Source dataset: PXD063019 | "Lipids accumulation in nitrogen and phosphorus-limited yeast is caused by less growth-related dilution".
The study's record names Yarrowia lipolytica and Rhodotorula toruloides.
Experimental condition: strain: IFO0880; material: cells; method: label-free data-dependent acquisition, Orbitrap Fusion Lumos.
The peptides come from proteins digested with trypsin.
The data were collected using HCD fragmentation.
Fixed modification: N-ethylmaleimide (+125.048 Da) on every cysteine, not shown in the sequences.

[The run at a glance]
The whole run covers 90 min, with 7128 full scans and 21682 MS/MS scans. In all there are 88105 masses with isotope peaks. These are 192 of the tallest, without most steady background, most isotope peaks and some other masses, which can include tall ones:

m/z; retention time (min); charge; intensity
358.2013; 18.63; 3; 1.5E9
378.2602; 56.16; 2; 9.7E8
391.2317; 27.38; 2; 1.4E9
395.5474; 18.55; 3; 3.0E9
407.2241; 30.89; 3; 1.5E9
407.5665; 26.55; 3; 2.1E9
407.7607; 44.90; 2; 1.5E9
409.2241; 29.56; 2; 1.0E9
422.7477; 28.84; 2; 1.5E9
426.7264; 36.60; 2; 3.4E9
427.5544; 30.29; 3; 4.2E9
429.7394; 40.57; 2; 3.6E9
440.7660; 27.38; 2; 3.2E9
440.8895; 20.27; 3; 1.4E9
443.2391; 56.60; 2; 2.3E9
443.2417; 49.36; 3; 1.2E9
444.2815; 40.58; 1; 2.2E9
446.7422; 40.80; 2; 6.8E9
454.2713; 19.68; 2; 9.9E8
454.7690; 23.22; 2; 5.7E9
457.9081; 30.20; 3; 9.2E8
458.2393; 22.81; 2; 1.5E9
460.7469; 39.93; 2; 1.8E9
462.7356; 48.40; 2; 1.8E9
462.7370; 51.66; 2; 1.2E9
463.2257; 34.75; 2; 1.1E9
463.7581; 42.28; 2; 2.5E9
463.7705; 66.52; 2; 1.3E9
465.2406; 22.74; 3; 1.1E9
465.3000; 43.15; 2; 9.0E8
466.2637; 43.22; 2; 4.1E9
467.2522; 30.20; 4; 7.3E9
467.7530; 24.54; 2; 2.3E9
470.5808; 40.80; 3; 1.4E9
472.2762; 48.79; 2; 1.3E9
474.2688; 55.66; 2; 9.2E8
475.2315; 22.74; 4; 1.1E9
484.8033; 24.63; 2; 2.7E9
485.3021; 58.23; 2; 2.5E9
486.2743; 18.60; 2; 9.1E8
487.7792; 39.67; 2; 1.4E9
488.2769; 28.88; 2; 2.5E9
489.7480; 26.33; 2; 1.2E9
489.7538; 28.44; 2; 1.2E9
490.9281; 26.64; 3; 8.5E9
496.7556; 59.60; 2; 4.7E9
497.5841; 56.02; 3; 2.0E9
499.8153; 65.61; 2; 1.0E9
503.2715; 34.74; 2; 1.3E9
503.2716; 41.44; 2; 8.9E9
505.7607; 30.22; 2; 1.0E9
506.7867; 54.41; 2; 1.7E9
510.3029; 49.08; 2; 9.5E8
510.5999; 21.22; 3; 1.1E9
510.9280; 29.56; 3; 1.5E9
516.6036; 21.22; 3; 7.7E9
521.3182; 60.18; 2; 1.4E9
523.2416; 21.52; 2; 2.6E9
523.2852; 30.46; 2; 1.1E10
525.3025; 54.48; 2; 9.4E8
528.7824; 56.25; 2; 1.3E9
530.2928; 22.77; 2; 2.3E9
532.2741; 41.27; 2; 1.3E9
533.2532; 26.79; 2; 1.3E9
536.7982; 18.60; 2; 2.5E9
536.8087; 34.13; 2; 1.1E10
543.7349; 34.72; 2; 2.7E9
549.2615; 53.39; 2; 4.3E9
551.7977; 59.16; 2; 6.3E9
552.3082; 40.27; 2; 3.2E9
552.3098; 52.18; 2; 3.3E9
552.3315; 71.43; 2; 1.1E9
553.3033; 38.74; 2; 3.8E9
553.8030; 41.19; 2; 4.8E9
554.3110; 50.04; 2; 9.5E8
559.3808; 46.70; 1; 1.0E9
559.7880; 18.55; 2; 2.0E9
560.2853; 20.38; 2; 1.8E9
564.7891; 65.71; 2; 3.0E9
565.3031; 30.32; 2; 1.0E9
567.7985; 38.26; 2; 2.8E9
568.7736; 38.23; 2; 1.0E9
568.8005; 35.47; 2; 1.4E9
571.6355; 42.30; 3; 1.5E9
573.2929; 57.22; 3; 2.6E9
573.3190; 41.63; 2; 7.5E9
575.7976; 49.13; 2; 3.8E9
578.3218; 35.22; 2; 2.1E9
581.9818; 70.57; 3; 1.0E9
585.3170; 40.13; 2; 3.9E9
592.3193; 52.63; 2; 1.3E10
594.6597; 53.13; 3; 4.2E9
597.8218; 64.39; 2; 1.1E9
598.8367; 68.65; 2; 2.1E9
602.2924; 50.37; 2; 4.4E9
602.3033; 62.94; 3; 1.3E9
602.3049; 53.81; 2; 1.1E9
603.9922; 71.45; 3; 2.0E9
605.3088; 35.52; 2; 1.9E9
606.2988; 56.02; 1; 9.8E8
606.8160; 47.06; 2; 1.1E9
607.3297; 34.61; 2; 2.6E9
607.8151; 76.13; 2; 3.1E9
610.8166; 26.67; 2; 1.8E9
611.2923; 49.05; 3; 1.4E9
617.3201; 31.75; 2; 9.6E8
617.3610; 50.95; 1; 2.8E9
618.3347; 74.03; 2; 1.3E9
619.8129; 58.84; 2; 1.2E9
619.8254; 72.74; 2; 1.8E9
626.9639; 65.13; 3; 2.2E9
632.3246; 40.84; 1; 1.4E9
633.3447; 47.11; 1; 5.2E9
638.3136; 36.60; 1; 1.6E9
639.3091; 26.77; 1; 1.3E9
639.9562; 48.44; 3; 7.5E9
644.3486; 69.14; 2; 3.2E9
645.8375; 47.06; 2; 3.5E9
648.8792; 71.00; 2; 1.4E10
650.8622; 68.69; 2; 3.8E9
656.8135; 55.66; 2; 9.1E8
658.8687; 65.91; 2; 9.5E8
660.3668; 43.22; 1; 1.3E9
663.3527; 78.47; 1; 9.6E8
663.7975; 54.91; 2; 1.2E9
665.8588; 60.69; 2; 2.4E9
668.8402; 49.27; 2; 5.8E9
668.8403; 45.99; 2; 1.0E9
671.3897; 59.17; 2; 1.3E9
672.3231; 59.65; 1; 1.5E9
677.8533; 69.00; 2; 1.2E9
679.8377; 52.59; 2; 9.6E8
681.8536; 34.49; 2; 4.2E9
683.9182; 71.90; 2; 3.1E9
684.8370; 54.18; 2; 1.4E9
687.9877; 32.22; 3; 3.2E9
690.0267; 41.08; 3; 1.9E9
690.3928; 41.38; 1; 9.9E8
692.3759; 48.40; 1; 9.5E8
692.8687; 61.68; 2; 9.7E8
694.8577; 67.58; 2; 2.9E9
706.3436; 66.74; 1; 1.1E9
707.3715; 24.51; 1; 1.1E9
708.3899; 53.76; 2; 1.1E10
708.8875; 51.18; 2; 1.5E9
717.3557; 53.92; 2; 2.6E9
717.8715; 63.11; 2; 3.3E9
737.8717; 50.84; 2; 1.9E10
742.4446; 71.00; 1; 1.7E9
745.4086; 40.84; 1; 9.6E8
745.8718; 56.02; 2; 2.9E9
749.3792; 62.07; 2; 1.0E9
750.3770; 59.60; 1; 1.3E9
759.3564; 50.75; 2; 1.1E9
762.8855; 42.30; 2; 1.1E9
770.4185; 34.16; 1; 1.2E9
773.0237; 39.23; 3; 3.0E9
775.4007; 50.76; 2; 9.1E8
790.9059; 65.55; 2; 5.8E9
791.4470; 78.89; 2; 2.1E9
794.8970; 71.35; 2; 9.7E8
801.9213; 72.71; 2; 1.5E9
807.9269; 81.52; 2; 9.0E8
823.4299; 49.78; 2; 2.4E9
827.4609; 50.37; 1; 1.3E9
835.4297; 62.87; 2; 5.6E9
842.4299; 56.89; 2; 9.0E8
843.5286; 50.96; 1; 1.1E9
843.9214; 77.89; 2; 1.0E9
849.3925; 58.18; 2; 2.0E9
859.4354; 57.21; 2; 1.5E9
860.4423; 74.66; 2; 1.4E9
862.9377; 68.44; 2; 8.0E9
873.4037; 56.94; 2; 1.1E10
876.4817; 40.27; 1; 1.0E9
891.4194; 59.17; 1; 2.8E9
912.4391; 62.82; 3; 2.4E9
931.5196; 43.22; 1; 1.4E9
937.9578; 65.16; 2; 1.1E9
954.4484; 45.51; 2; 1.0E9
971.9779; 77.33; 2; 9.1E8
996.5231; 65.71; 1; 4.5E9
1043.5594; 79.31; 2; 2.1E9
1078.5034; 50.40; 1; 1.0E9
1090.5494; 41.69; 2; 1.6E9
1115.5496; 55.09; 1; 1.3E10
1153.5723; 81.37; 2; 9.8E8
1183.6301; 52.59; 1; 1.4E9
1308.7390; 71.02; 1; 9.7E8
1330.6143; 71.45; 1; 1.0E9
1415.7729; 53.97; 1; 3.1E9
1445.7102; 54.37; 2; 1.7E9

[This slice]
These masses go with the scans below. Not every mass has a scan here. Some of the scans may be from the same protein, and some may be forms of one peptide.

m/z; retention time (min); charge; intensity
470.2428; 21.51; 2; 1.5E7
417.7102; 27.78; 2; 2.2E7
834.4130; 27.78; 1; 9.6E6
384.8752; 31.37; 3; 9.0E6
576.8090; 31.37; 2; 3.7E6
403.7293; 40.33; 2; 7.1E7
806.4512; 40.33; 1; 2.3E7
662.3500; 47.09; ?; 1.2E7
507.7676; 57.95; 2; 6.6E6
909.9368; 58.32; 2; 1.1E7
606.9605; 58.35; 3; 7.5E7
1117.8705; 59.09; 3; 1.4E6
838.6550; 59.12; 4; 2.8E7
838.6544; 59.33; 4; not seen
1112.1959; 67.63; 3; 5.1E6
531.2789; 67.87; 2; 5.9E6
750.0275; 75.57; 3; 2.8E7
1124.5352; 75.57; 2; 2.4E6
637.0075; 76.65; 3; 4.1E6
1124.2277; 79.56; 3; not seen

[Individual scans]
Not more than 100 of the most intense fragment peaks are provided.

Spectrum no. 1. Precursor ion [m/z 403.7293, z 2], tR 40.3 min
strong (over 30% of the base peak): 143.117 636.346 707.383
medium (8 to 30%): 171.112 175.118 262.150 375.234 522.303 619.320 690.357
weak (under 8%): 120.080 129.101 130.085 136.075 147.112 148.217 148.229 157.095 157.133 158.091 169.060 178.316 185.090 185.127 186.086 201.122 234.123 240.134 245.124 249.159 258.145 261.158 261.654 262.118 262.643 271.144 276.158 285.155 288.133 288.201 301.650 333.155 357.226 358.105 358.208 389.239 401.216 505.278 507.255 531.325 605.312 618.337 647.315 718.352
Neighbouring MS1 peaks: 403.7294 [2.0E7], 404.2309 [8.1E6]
Call: VANFLSR
Reliability: 99%
Protein: BY PROTMAP: gi|472580944|gb|EMS18705.1| transcription factor [Rhodosporidium toruloides NP11] gi|647402669|emb|CDR48882.1| RHTO0S21e00892g1_1 [Rhodosporidium toruloides] (FGENESH: predicted gene_9.83, A0A0K3CNX2)
Annotation: [(120.08, "imm. F"), (143.12, "a2"), (158.09, "y1-NH3"), (171.11, "b2"), (175.12, "y1"), (186.09, "int. AN"), (201.12, "int. LS"), (234.12, "int. NF-CO"), (245.12, "y2-NH3"), (261.16, "int. FL"), (261.65, "y4++"), (262.12, "int. NF"), (262.15, "y2"), (285.16, "b3"), (333.16, "int. ANF"), (357.23, "y3-H2O"), (358.21, "y3-NH3"), (375.23, "y3"), (505.28, "y4-NH3"), (522.30, "y4"), (618.34, "y5-H2O"), (619.32, "y5-NH3"), (636.35, "y5"), (690.36, "y6-NH3"), (707.38, "y6")]

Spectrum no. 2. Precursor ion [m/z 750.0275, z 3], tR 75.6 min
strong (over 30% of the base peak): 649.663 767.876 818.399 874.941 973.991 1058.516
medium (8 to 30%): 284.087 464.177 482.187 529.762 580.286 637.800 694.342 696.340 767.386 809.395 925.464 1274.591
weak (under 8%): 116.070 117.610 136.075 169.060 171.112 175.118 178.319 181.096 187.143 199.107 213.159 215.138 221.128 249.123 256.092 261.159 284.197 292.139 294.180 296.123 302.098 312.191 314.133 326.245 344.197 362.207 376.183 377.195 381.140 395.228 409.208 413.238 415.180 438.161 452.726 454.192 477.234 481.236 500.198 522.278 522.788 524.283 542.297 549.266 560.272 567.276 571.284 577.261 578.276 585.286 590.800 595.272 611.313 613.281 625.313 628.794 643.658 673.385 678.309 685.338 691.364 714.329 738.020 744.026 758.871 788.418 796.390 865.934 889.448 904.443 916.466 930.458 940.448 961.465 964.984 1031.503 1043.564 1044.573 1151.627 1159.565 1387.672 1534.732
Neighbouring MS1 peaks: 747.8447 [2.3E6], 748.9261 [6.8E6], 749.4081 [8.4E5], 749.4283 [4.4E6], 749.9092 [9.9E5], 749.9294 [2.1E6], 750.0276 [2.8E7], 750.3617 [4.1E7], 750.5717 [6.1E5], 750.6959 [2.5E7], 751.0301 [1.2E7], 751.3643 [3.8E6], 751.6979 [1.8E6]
Call: EGDPTITFLDTPGHAAFTAMR
Reliability: 99%
Protein: Tr-type G domain-containing protein (AAT19DRAFT_13326, A0A2T0AE85)
Annotation: [(169.06, "b2-H2O"), (171.11, "int. PT-CO"), (175.12, "y1"), (181.10, "int. PT-H2O"), (187.14, "int. TI-CO"), (199.11, "int. PT"), (215.14, "int. TI"), (221.13, "int. TF-CO"), (249.12, "int. TF"), (261.16, "int. FL"), (284.09, "b3-H2O"), (292.14, "int. PGH"), (294.18, "int. PTI-H2O"), (296.12, "int. DPT-H2O"), (302.10, "b3"), (312.19, "int. PTI"), (314.13, "int. DPT"), (344.20, "int. ITF-H2O"), (362.21, "int. ITF"), (376.18, "int. FLD"), (377.20, "y3"), (381.14, "b4-H2O"), (413.24, "int. PTIT"), (452.73, "y8++"), (477.23, "int. TFLD"), (481.24, "y9++"), (482.19, "b5-H2O"), (500.20, "b5"), (529.76, "y10++"), (571.28, "y11-H2O++"), (580.29, "y11++"), (585.29, "a6"), (595.27, "b6-H2O"), (613.28, "b6"), (625.31, "y5"), (628.79, "y12-H2O++"), (637.80, "y12++"), (649.66, "y18+++"), (685.34, "y13-H2O++"), (694.34, "y13++"), (714.33, "b7"), (744.03, "prec-H2O+++"), (758.87, "y14-H2O++"), (767.39, "y7"), (767.88, "y14++"), (809.40, "y15-H2O++"), (818.40, "y15++"), (865.93, "y16-H2O++"), (874.94, "y16++"), (904.44, "y8"), (916.47, "y17-H2O++"), (925.46, "y17++"), (961.47, "y9"), (964.98, "y18-H2O++"), (973.99, "y18++"), (1031.50, "y19++"), (1058.52, "y10"), (1159.57, "y11"), (1274.59, "y12"), (1387.67, "y13"), (1534.73, "y14")]

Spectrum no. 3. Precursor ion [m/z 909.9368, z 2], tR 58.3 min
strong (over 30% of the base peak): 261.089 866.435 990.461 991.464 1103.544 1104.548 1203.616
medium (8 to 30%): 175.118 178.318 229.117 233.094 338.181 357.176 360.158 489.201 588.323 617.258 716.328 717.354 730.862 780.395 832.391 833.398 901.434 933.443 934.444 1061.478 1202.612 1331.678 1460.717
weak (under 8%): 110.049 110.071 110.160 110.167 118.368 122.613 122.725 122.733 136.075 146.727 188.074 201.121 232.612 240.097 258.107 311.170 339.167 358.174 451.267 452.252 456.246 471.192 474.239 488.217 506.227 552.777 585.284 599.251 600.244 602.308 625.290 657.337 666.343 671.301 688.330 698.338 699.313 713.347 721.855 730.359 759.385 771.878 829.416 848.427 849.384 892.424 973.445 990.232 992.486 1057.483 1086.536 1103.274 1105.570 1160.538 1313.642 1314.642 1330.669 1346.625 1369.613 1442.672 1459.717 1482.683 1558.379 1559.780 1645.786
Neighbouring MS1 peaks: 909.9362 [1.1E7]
Call: MEVEQVLGTDEHIYR
Reliability: 99%
Protein: BY PROTMAP: gi|472588572|gb|EMS26044.1| paired amphipathic helix protein Sin3a [Rhodosporidium toruloides NP11] gi|647396361|emb|CDR38474.1| RHTO0S03e09912g1_1 [Rhodosporidium toruloides] (FGENESH: predicted gene_1.462, A0A0K3CBT2)
Annotation: [(110.07, "imm. H"), (136.08, "imm. Y"), (175.12, "y1"), (201.12, "int. EV-CO"), (229.12, "int. EV"), (233.09, "a2"), (240.10, "int. EQ-H2O"), (258.11, "int. EQ"), (261.09, "b2"), (338.18, "y2"), (339.17, "int. VEQ-H2O"), (357.18, "int. VEQ"), (360.16, "b3"), (451.27, "y3"), (456.25, "int. VEQV"), (471.19, "b4-H2O"), (489.20, "b4"), (588.32, "y4"), (599.25, "b5-H2O"), (617.26, "b5"), (688.33, "a6"), (716.33, "b6"), (721.86, "y12-NH3++"), (730.36, "y12++"), (829.42, "b7"), (832.39, "y6"), (933.44, "y7"), (973.45, "y8-NH3"), (990.46, "y8"), (991.46, "y8 13C"), (1103.54, "y9"), (1202.61, "y10"), (1313.64, "y11-NH3"), (1314.64, "y11-NH3 13C"), (1330.67, "y11"), (1442.67, "y12-NH3"), (1459.72, "y12")]

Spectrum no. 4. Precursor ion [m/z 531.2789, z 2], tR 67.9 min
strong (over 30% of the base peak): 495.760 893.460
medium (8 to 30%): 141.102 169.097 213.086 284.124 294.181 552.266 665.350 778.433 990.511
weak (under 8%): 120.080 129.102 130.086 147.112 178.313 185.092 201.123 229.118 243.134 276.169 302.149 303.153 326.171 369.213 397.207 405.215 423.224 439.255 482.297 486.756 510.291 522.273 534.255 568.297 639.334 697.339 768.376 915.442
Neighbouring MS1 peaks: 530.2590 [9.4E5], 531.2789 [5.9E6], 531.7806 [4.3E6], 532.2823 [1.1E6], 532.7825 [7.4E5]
Call: APDLLEEFK
Reliability: 99%
Protein: BY PROTMAP: gi|472588572|gb|EMS26044.1| paired amphipathic helix protein Sin3a [Rhodosporidium toruloides NP11] gi|647396361|emb|CDR38474.1| RHTO0S03e09912g1_1 [Rhodosporidium toruloides] (FGENESH: predicted gene_1.462, A0A0K3CBT2)
Annotation: [(120.08, "imm. F"), (129.10, "y1-H2O"), (130.09, "y1-NH3"), (141.10, "a2"), (147.11, "y1"), (169.10, "b2"), (185.09, "int. PD-CO"), (201.12, "int. DL-CO"), (213.09, "int. PD"), (229.12, "int. DL"), (243.13, "int. LE"), (276.17, "y2-H2O"), (284.12, "b3"), (294.18, "y2"), (326.17, "int. PDL"), (369.21, "a4"), (397.21, "b4"), (405.22, "y3-H2O"), (423.22, "y3"), (439.26, "int. PDLL"), (482.30, "a5"), (486.76, "y8-H2O++"), (495.76, "y8++"), (510.29, "b5"), (522.27, "prec-H2O++"), (534.26, "y4-H2O"), (552.27, "y4"), (568.30, "int. PDLLE"), (639.33, "b6"), (665.35, "y5"), (697.34, "int. PDLLEE"), (768.38, "b7"), (778.43, "y6"), (893.46, "y7"), (915.44, "b8"), (990.51, "y8")]

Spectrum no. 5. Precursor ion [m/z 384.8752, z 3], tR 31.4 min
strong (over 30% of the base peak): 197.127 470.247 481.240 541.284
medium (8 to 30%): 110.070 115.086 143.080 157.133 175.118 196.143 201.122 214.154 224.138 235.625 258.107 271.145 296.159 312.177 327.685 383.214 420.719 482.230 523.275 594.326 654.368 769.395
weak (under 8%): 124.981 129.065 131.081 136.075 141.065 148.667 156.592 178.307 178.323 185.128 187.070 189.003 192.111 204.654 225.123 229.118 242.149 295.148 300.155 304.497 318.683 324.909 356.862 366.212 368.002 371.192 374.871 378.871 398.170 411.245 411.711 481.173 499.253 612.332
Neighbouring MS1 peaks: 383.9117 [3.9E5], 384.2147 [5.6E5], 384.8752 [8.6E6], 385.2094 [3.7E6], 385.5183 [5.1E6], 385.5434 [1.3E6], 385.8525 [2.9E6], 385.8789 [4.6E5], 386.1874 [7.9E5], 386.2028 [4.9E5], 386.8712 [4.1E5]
Call: QLAADLASAHR
Reliability: 99%
Protein: BY PROTMAP: gi|472588572|gb|EMS26044.1| paired amphipathic helix protein Sin3a [Rhodosporidium toruloides NP11] gi|647396361|emb|CDR38474.1| RHTO0S03e09912g1_1 [Rhodosporidium toruloides] (FGENESH: predicted gene_1.462, A0A0K3CBT2)
Annotation: [(110.07, "imm. H"), (115.09, "int. AA-CO"), (143.08, "int. AA"), (156.59, "y2++"), (157.13, "int. LA-CO"), (175.12, "y1"), (185.13, "int. LA"), (187.07, "int. AD"), (192.11, "y3++"), (201.12, "int. DL-CO"), (214.15, "a2"), (224.14, "b2-H2O"), (225.12, "b2-NH3"), (229.12, "int. DL"), (235.63, "y4++"), (242.15, "b2"), (258.11, "int. AAD"), (271.15, "y5++"), (295.15, "y2-NH3"), (296.16, "b3-NH3"), (300.16, "int. ADL"), (312.18, "y2"), (318.68, "y6-H2O++"), (327.69, "y6++"), (366.21, "b4-H2O"), (371.19, "int. LAAD"), (378.87, "prec-H2O+++"), (383.21, "y3"), (411.71, "y8-H2O++"), (420.72, "y8++"), (470.25, "y4"), (481.24, "b5-H2O"), (482.23, "b5-NH3"), (499.25, "b5"), (523.28, "y5-H2O"), (541.28, "y5"), (594.33, "b6-H2O"), (612.33, "b6"), (654.37, "y6"), (769.40, "y7")]

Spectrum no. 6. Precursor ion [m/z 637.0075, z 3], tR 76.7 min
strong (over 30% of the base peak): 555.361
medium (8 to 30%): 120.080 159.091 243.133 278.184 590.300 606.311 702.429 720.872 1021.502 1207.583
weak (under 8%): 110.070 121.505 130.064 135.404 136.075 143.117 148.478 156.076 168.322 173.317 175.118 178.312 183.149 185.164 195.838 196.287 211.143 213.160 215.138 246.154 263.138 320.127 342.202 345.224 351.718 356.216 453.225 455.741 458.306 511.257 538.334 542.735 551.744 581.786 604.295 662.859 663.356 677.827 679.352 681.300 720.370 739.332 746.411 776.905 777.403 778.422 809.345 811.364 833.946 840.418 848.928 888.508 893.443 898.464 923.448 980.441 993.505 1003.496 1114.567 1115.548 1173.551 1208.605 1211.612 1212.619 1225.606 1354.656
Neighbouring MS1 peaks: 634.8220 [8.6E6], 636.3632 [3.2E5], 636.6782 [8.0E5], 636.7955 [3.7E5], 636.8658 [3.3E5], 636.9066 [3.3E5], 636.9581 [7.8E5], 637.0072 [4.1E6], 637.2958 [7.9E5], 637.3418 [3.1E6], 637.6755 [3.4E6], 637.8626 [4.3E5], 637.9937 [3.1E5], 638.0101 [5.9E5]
Call: LVNNHTVDQWFPLVAR
Reliability: 99%
Protein: AGC/Akt protein kinase (FGENESH: predicted gene_6.376, A0A0K3CF61)
Annotation: [(110.07, "imm. H"), (120.08, "imm. F"), (159.09, "imm. W"), (175.12, "y1"), (183.15, "int. PL-CO"), (185.16, "a2"), (211.14, "int. PL"), (213.16, "b2"), (246.15, "y2"), (278.18, "y5++"), (345.22, "y3"), (351.72, "y6++"), (458.31, "y4"), (511.26, "b9++"), (538.33, "y5-NH3"), (555.36, "y5"), (604.30, "b10++"), (677.83, "b11++"), (679.35, "b6"), (702.43, "y6"), (778.42, "b7"), (840.42, "y14-NH3++"), (848.93, "y14++"), (888.51, "y7"), (893.44, "b8"), (898.46, "y15++"), (993.51, "a9"), (1003.50, "b9-H2O"), (1021.50, "b9"), (1114.57, "y9-NH3"), (1207.58, "b10"), (1354.66, "b11")]

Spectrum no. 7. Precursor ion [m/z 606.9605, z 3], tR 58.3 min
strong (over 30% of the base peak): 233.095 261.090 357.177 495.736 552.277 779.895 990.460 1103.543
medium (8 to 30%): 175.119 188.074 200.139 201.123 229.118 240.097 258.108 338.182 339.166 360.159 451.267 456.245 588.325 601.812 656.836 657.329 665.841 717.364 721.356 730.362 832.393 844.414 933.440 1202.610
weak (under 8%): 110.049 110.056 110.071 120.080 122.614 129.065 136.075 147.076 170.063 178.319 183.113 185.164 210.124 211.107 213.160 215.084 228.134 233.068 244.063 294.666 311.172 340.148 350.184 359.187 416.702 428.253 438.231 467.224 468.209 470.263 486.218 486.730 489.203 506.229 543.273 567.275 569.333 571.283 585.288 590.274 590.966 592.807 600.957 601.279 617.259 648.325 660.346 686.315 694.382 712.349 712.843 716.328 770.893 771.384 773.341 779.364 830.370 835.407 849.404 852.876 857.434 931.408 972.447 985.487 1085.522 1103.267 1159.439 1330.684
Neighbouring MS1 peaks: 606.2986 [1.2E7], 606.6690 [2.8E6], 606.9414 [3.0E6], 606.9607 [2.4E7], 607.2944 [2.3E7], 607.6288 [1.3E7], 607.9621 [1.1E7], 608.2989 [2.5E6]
The same neutral mass as scan 3, at another charge and at about the same time. Shared peaks include that scan's y4, y6, y7, y8, y9, y10, y11 and y12++.
Call: MEVEQVLGTDEHIYR
Reliability: 99%
Protein: BY PROTMAP: gi|472588572|gb|EMS26044.1| paired amphipathic helix protein Sin3a [Rhodosporidium toruloides NP11] gi|647396361|emb|CDR38474.1| RHTO0S03e09912g1_1 [Rhodosporidium toruloides] (FGENESH: predicted gene_1.462, A0A0K3CBT2)
Annotation: [(110.07, "imm. H"), (136.08, "imm. Y"), (175.12, "y1"), (185.16, "int. VL-CO"), (200.14, "int. QV-CO"), (201.12, "int. EV-CO"), (211.11, "int. EV-H2O"), (213.16, "int. VL"), (228.13, "int. QV"), (229.12, "int. EV"), (233.10, "a2"), (240.10, "int. EQ-H2O"), (258.11, "int. EQ"), (261.09, "b2"), (294.67, "y4++"), (338.18, "y2"), (339.17, "int. VEQ-H2O"), (350.18, "y5-H2O++"), (357.18, "int. VEQ"), (359.19, "y5++"), (360.16, "b3"), (416.70, "y6++"), (451.27, "y3"), (456.25, "int. VEQV"), (467.22, "y7++"), (470.26, "int. EQVL"), (486.22, "int. EVEQ"), (486.73, "y8-H2O++"), (489.20, "b4"), (495.74, "y8++"), (543.27, "y9-H2O++"), (552.28, "y9++"), (588.33, "y4"), (592.81, "y10-H2O++"), (600.96, "prec-H2O+++"), (601.28, "prec-NH3+++"), (601.81, "y10++"), (617.26, "b5"), (656.84, "y11-H2O++"), (657.33, "y11-NH3++"), (665.84, "y11++"), (716.33, "b6"), (717.36, "y5"), (721.36, "y12-H2O++"), (730.36, "y12++"), (770.89, "y13-H2O++"), (771.38, "y13-NH3++"), (779.90, "y13++"), (832.39, "y6"), (835.41, "y14-H2O++"), (844.41, "y14++"), (933.44, "y7"), (972.45, "y8-H2O"), (990.46, "y8"), (1103.54, "y9"), (1202.61, "y10"), (1330.68, "y11")]

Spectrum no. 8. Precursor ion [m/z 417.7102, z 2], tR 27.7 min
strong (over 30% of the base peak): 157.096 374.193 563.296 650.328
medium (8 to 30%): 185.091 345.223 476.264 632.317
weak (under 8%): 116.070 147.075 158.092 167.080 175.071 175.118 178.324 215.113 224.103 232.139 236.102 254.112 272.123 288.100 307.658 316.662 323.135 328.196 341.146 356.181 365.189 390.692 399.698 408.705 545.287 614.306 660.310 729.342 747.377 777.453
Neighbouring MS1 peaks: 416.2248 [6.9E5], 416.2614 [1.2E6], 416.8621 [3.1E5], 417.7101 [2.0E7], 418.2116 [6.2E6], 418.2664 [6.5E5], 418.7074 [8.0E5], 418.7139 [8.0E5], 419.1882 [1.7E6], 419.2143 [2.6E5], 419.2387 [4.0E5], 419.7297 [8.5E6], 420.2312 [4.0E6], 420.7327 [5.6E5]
Call: SPSSMLGR
Reliability: 99%
Protein: AGC/Akt protein kinase (FGENESH: predicted gene_6.376, A0A0K3CF61)
Annotation: [(147.08, "int. SS-CO"), (157.10, "a2"), (158.09, "y1-NH3"), (167.08, "b2-H2O"), (175.07, "int. SS"), (175.12, "y1"), (185.09, "b2"), (215.11, "y2-NH3"), (232.14, "y2"), (254.11, "b3-H2O"), (272.12, "b3"), (316.66, "y6-H2O++"), (328.20, "y3-NH3"), (341.15, "b4-H2O"), (345.22, "y3"), (365.19, "y7-H2O++"), (374.19, "y7++"), (408.71, "prec-H2O++"), (476.26, "y4"), (545.29, "y5-H2O"), (563.30, "y5"), (632.32, "y6-H2O"), (650.33, "y6"), (747.38, "y7")]

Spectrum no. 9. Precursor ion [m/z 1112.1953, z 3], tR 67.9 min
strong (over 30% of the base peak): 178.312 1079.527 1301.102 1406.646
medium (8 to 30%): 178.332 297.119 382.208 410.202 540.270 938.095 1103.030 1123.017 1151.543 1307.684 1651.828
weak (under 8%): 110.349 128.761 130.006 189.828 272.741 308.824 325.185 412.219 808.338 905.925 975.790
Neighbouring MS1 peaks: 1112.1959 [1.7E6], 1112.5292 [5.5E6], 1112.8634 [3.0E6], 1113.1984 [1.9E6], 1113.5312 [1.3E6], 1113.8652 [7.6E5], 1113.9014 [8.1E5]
Call: [-17.0265]-QQGLLPNPMAGPSSLHEQQQMPPPQSTMGHK
Reliability: 60%
Protein: BY PROTMAP: gi|472580944|gb|EMS18705.1| transcription factor [Rhodosporidium toruloides NP11] gi|647402669|emb|CDR48882.1| RHTO0S21e00892g1_1 [Rhodosporidium toruloides] (FGENESH: predicted gene_9.83, A0A0K3CNX2), if the peptide is right
Annotation: [(297.12, "b3"), (325.19, "int. LPN"), (382.21, "a4"), (410.20, "b4"), (540.27, "y10++"), (1079.53, "y10"), (1123.02, "y20++"), (1151.54, "y21++"), (1301.10, "y24++"), (1406.65, "y26++")]

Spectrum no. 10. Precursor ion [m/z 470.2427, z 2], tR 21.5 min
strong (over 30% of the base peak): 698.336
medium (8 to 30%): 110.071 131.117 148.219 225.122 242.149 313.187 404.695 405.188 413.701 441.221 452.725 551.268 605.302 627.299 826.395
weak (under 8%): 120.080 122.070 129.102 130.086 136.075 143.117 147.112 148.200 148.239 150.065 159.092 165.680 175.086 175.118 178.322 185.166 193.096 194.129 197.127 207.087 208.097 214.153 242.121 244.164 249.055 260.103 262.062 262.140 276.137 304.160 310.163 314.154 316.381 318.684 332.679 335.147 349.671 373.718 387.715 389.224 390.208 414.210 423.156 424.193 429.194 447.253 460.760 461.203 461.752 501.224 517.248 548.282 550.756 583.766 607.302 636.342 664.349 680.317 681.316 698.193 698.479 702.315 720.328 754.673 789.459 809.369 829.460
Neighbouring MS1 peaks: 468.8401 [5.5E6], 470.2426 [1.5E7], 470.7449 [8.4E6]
Call: LQAWHER
Reliability: 99%
Protein: BY PROTMAP: gi|472580944|gb|EMS18705.1| transcription factor [Rhodosporidium toruloides NP11] gi|647402669|emb|CDR48882.1| RHTO0S21e00892g1_1 [Rhodosporidium toruloides] (FGENESH: predicted gene_9.83, A0A0K3CNX2)
Annotation: [(110.07, "imm. H"), (159.09, "imm. W"), (175.12, "y1"), (214.15, "a2"), (225.12, "b2-NH3"), (242.15, "b2"), (304.16, "y2"), (313.19, "b3"), (314.15, "y4++"), (349.67, "y5++"), (404.70, "y6-H2O++"), (405.19, "y6-NH3++"), (413.70, "y6++"), (424.19, "y3-NH3"), (441.22, "y3"), (627.30, "y4"), (681.32, "y5-NH3"), (698.34, "y5"), (809.37, "y6-NH3"), (826.40, "y6")]

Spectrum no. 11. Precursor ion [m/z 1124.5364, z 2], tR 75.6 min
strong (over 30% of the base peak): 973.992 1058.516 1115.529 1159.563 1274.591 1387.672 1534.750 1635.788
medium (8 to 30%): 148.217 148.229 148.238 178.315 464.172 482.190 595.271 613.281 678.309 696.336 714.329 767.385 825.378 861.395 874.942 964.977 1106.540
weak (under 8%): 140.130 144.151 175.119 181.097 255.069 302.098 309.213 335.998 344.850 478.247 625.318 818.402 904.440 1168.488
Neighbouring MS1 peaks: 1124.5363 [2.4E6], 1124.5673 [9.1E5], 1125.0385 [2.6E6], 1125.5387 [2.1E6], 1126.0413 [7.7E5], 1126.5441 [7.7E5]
The same neutral mass as scan 2, in a different charge state and at about the same time. Shared peaks include that scan's y10, y11, y12, y13, y14, y15++, y16++ and y18++.
Call: EGDPTITFLDTPGHAAFTAMR
Reliability: 99%
Protein: Tr-type G domain-containing protein (AAT19DRAFT_13326, A0A2T0AE85)
Annotation: [(175.12, "y1"), (302.10, "b3"), (478.25, "y4"), (482.19, "b5-H2O"), (595.27, "b6-H2O"), (613.28, "b6"), (625.32, "y5"), (714.33, "b7"), (767.39, "y7"), (818.40, "y15++"), (861.40, "b8"), (874.94, "y16++"), (904.44, "y8"), (964.98, "y18-H2O++"), (973.99, "y18++"), (1058.52, "y10"), (1115.53, "prec-H2O++"), (1159.56, "y11"), (1274.59, "y12"), (1387.67, "y13"), (1534.75, "y14"), (1635.79, "y15")]

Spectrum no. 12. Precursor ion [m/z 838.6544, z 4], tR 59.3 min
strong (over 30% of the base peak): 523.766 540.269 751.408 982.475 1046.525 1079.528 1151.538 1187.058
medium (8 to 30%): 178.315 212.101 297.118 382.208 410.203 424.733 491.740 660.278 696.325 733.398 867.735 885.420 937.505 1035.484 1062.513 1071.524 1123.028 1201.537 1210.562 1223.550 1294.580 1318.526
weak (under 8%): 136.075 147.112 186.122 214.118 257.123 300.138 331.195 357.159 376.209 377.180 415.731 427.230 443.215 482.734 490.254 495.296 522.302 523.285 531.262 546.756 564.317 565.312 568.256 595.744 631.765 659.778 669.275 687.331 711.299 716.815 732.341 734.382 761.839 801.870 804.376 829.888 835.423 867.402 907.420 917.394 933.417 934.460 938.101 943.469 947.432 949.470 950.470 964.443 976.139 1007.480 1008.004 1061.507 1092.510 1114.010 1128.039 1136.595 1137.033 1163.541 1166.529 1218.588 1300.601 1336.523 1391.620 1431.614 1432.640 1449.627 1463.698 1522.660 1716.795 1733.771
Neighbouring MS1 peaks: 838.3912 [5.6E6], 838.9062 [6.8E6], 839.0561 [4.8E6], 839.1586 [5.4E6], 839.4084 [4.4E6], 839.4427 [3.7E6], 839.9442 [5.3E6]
Call: QQGLLPNPMAGPSSLHEQQQMPPPQSTMGHK
Reliability: 90%
Protein: BY PROTMAP: gi|472580944|gb|EMS18705.1| transcription factor [Rhodosporidium toruloides NP11] gi|647402669|emb|CDR48882.1| RHTO0S21e00892g1_1 [Rhodosporidium toruloides] (FGENESH: predicted gene_9.83, A0A0K3CNX2)
Annotation: [(147.11, "y1"), (212.10, "int. PN"), (257.12, "b2"), (297.12, "b3-NH3"), (300.14, "int. PMA"), (357.16, "int. QMP"), (410.20, "b4-NH3"), (427.23, "b4"), (443.22, "y8++"), (482.73, "y9-H2O++"), (491.74, "y9++"), (522.30, "b5-H2O"), (523.29, "b5-NH3"), (531.26, "y10-H2O++"), (540.27, "y10++"), (568.26, "int. PNPMAG"), (733.40, "b7-H2O"), (734.38, "b7-NH3"), (751.41, "b7"), (867.40, "y8-H2O"), (867.74, "y24+++"), (885.42, "y8"), (934.46, "b18-H2O++"), (938.10, "y26+++"), (943.47, "b18++"), (982.48, "y9"), (1007.48, "b19++"), (1061.51, "y10-H2O"), (1062.51, "y10-NH3"), (1071.52, "b20++"), (1079.53, "y10"), (1114.01, "y20-H2O++"), (1123.03, "y20++"), (1128.04, "b21-H2O++"), (1137.03, "b21++"), (1151.54, "y21++"), (1187.06, "y22++"), (1210.56, "y11")]

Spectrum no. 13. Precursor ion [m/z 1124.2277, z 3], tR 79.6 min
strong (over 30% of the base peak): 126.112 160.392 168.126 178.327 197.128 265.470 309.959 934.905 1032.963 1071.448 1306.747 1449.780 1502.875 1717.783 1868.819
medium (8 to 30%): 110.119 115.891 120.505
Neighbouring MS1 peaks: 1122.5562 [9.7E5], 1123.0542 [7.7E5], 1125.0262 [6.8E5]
Call: RLNPIGVDLGLSAPVPVVDTGDNPPEHYYEH
Reliability: 60%
Protein: BY PROTMAP: gi|472588572|gb|EMS26044.1| paired amphipathic helix protein Sin3a [Rhodosporidium toruloides NP11] gi|647396361|emb|CDR38474.1| RHTO0S03e09912g1_1 [Rhodosporidium toruloides] (FGENESH: predicted gene_1.462, A0A0K3CBT2), if the peptide is right
Annotation: [(197.13, "int. PV"), (934.91, "y16++"), (1032.96, "y18++"), (1071.45, "y8"), (1306.75, "b13"), (1502.88, "b15"), (1868.82, "y16")]

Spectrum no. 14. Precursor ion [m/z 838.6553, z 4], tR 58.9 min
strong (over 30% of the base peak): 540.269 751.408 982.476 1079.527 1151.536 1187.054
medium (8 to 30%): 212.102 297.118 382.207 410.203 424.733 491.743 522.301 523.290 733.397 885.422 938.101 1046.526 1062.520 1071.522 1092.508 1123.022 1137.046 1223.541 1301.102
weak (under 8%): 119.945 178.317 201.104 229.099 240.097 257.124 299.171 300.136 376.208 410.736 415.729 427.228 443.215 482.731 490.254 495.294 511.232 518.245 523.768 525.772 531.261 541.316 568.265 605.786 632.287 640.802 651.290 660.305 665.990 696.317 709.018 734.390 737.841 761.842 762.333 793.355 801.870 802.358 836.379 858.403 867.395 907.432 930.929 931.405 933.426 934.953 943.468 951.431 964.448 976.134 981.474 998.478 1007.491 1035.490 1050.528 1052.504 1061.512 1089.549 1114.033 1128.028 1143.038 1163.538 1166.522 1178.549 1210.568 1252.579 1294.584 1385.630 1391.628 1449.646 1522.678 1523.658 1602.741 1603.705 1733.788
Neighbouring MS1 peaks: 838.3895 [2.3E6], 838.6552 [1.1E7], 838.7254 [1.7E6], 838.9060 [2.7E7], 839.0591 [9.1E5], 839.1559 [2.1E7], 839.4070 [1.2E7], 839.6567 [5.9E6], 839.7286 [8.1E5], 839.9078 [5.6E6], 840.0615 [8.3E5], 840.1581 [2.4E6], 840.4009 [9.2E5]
The same precursor as scan 12 and at about the same time. Recurring here: that scan's y9++, y10, y10++, y11, y20++, y21++, y22++ and y26+++.
Call: QQGLLPNPMAGPSSLHEQQQMPPPQSTMGHK
Reliability: 99%
Protein: BY PROTMAP: gi|472580944|gb|EMS18705.1| transcription factor [Rhodosporidium toruloides NP11] gi|647402669|emb|CDR48882.1| RHTO0S21e00892g1_1 [Rhodosporidium toruloides] (FGENESH: predicted gene_9.83, A0A0K3CNX2)
Annotation: [(201.10, "int. PM-CO"), (212.10, "int. PN"), (229.10, "int. PM"), (240.10, "b2-NH3"), (257.12, "b2"), (297.12, "b3-NH3"), (299.17, "int. QGL"), (300.14, "int. PMA"), (410.20, "b4-NH3"), (427.23, "b4"), (443.22, "y8++"), (482.73, "y9-H2O++"), (491.74, "y9++"), (511.23, "int. PNPMA"), (522.30, "b5-H2O"), (523.29, "b5-NH3"), (531.26, "y10-H2O++"), (540.27, "y10++"), (605.79, "y11++"), (733.40, "b7-H2O"), (751.41, "b7"), (885.42, "y8"), (930.93, "y16++"), (934.95, "b18-NH3++"), (938.10, "y26+++"), (943.47, "b18++"), (982.48, "y9"), (998.48, "b19-H2O++"), (1007.49, "b19++"), (1050.53, "b10"), (1061.51, "y10-H2O"), (1071.52, "b20++"), (1079.53, "y10"), (1089.55, "b11-H2O"), (1123.02, "y20++"), (1128.03, "b21-H2O++"), (1137.05, "b21++"), (1151.54, "y21++"), (1178.55, "y22-NH3++"), (1187.05, "y22++"), (1210.57, "y11"), (1252.58, "y23++"), (1301.10, "y24++"), (1449.65, "y13-NH3")]

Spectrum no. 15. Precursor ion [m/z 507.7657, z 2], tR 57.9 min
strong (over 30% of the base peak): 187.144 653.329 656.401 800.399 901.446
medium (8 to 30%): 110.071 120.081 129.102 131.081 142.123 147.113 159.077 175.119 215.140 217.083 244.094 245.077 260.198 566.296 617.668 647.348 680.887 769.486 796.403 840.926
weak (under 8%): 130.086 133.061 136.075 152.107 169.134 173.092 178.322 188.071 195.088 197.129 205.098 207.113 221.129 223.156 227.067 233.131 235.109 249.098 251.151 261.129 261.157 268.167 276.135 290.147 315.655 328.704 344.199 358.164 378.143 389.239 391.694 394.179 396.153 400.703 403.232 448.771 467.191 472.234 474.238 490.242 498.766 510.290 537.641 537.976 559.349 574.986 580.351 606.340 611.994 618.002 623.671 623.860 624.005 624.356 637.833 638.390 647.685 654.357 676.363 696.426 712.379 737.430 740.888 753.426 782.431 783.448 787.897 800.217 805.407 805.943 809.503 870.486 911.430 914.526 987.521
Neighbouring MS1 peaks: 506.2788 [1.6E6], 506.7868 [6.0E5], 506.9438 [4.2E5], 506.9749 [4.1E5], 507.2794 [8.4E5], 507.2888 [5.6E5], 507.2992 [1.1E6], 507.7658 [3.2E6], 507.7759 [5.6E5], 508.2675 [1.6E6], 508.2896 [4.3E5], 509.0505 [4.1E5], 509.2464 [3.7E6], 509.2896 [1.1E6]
Call: LTFSYLDR
Reliability: 99%
Protein: BY PROTMAP: gi|472588572|gb|EMS26044.1| paired amphipathic helix protein Sin3a [Rhodosporidium toruloides NP11] gi|647396361|emb|CDR38474.1| RHTO0S03e09912g1_1 [Rhodosporidium toruloides] (FGENESH: predicted gene_1.462, A0A0K3CBT2)
Annotation: [(120.08, "imm. F"), (136.08, "imm. Y"), (175.12, "y1"), (187.14, "a2"), (197.13, "b2-H2O"), (215.14, "b2"), (290.15, "y2"), (344.20, "b3-H2O"), (391.69, "y6-H2O++"), (400.70, "y6++"), (403.23, "y3"), (498.77, "prec-H2O++"), (566.30, "y4"), (653.33, "y5"), (800.40, "y6"), (901.45, "y7")]

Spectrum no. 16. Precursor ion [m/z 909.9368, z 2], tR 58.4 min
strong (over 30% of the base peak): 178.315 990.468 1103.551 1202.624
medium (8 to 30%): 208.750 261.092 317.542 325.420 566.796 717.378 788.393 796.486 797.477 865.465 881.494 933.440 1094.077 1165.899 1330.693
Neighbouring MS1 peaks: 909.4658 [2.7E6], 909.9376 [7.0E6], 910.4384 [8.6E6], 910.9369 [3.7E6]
The same precursor as scan 3 and at about the same time. The peaks in common include that scan's b2, y7, y8, y9, y10 and y11.
Call: MEVEQVLGTDEHIYR
Reliability: 99%
Protein: BY PROTMAP: gi|472588572|gb|EMS26044.1| paired amphipathic helix protein Sin3a [Rhodosporidium toruloides NP11] gi|647396361|emb|CDR38474.1| RHTO0S03e09912g1_1 [Rhodosporidium toruloides] (FGENESH: predicted gene_1.462, A0A0K3CBT2)
Annotation: [(261.09, "b2"), (717.38, "y5"), (933.44, "y7"), (990.47, "y8"), (1103.55, "y9"), (1202.62, "y10"), (1330.69, "y11")]

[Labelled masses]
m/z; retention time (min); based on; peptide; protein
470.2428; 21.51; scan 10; LQAWHER; BY PROTMAP: gi|472580944|gb|EMS18705.1| transcription factor [Rhodosporidium toruloides NP11] gi|647402669|emb|CDR48882.1| RHTO0S21e00892g1_1 [Rhodosporidium toruloides] (A0A0K3CNX2)
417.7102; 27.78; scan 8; SPSSMLGR; AGC/Akt protein kinase (A0A0K3CF61)
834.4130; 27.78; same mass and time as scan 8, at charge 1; SPSSMLGR; AGC/Akt protein kinase (A0A0K3CF61)
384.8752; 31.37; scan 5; QLAADLASAHR; BY PROTMAP: gi|472588572|gb|EMS26044.1| paired amphipathic helix protein Sin3a [Rhodosporidium toruloides NP11] gi|647396361|emb|CDR38474.1| RHTO0S03e09912g1_1 [Rhodosporidium toruloides] (A0A0K3CBT2)
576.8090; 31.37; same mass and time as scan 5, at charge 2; QLAADLASAHR; BY PROTMAP: gi|472588572|gb|EMS26044.1| paired amphipathic helix protein Sin3a [Rhodosporidium toruloides NP11] gi|647396361|emb|CDR38474.1| RHTO0S03e09912g1_1 [Rhodosporidium toruloides] (A0A0K3CBT2)
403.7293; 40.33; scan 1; VANFLSR; BY PROTMAP: gi|472580944|gb|EMS18705.1| transcription factor [Rhodosporidium toruloides NP11] gi|647402669|emb|CDR48882.1| RHTO0S21e00892g1_1 [Rhodosporidium toruloides] (A0A0K3CNX2)
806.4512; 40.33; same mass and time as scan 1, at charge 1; VANFLSR; BY PROTMAP: gi|472580944|gb|EMS18705.1| transcription factor [Rhodosporidium toruloides NP11] gi|647402669|emb|CDR48882.1| RHTO0S21e00892g1_1 [Rhodosporidium toruloides] (A0A0K3CNX2)
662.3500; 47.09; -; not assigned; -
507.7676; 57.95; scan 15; LTFSYLDR; BY PROTMAP: gi|472588572|gb|EMS26044.1| paired amphipathic helix protein Sin3a [Rhodosporidium toruloides NP11] gi|647396361|emb|CDR38474.1| RHTO0S03e09912g1_1 [Rhodosporidium toruloides] (A0A0K3CBT2)
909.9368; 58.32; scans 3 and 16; MEVEQVLGTDEHIYR; BY PROTMAP: gi|472588572|gb|EMS26044.1| paired amphipathic helix protein Sin3a [Rhodosporidium toruloides NP11] gi|647396361|emb|CDR38474.1| RHTO0S03e09912g1_1 [Rhodosporidium toruloides] (A0A0K3CBT2)
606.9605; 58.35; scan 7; MEVEQVLGTDEHIYR; BY PROTMAP: gi|472588572|gb|EMS26044.1| paired amphipathic helix protein Sin3a [Rhodosporidium toruloides NP11] gi|647396361|emb|CDR38474.1| RHTO0S03e09912g1_1 [Rhodosporidium toruloides] (A0A0K3CBT2)
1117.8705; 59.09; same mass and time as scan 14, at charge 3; QQGLLPNPMAGPSSLHEQQQMPPPQSTMGHK; BY PROTMAP: gi|472580944|gb|EMS18705.1| transcription factor [Rhodosporidium toruloides NP11] gi|647402669|emb|CDR48882.1| RHTO0S21e00892g1_1 [Rhodosporidium toruloides] (A0A0K3CNX2)
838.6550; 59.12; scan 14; QQGLLPNPMAGPSSLHEQQQMPPPQSTMGHK; BY PROTMAP: gi|472580944|gb|EMS18705.1| transcription factor [Rhodosporidium toruloides NP11] gi|647402669|emb|CDR48882.1| RHTO0S21e00892g1_1 [Rhodosporidium toruloides] (A0A0K3CNX2)
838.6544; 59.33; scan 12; QQGLLPNPMAGPSSLHEQQQMPPPQSTMGHK; BY PROTMAP: gi|472580944|gb|EMS18705.1| transcription factor [Rhodosporidium toruloides NP11] gi|647402669|emb|CDR48882.1| RHTO0S21e00892g1_1 [Rhodosporidium toruloides] (A0A0K3CNX2)
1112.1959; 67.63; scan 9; [-17.0265]-QQGLLPNPMAGPSSLHEQQQMPPPQSTMGHK (uncertain); BY PROTMAP: gi|472580944|gb|EMS18705.1| transcription factor [Rhodosporidium toruloides NP11] gi|647402669|emb|CDR48882.1| RHTO0S21e00892g1_1 [Rhodosporidium toruloides] (A0A0K3CNX2), if the peptide is right
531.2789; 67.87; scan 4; APDLLEEFK; BY PROTMAP: gi|472588572|gb|EMS26044.1| paired amphipathic helix protein Sin3a [Rhodosporidium toruloides NP11] gi|647396361|emb|CDR38474.1| RHTO0S03e09912g1_1 [Rhodosporidium toruloides] (A0A0K3CBT2)
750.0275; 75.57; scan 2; EGDPTITFLDTPGHAAFTAMR; Tr-type G domain-containing protein (A0A2T0AE85)
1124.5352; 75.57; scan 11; EGDPTITFLDTPGHAAFTAMR; Tr-type G domain-containing protein (A0A2T0AE85)
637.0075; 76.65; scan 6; LVNNHTVDQWFPLVAR; AGC/Akt protein kinase (A0A0K3CF61)
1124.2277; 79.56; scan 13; RLNPIGVDLGLSAPVPVVDTGDNPPEHYYEH (uncertain); BY PROTMAP: gi|472588572|gb|EMS26044.1| paired amphipathic helix protein Sin3a [Rhodosporidium toruloides NP11] gi|647396361|emb|CDR38474.1| RHTO0S03e09912g1_1 [Rhodosporidium toruloides] (A0A0K3CBT2), if the peptide is right

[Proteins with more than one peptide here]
- Scans 1, 10, 12 and 14: 3 peptides of BY PROTMAP: gi|472580944|gb|EMS18705.1| transcription factor [Rhodosporidium toruloides NP11] gi|647402669|emb|CDR48882.1| RHTO0S21e00892g1_1 [Rhodosporidium toruloides] (FGENESH: predicted gene_9.83, A0A0K3CNX2). These scans cover residues 178-208, 663-669 and 730-736 of its 743 residues. Scan 9 may belong here too.
- Scans 3, 4, 5, 7, 15 and 16: 4 peptides of BY PROTMAP: gi|472588572|gb|EMS26044.1| paired amphipathic helix protein Sin3a [Rhodosporidium toruloides NP11] gi|647396361|emb|CDR38474.1| RHTO0S03e09912g1_1 [Rhodosporidium toruloides] (FGENESH: predicted gene_1.462, A0A0K3CBT2). These scans cover residues 418-426, 955-962, 1157-1167 and 1282-1296 of its 1487 residues. Scan 13 may belong here too.
- Scans 6 and 8: 2 peptides of AGC/Akt protein kinase (FGENESH: predicted gene_6.376, A0A0K3CF61). These scans cover residues 231-238 and 348-363 of its 815 residues.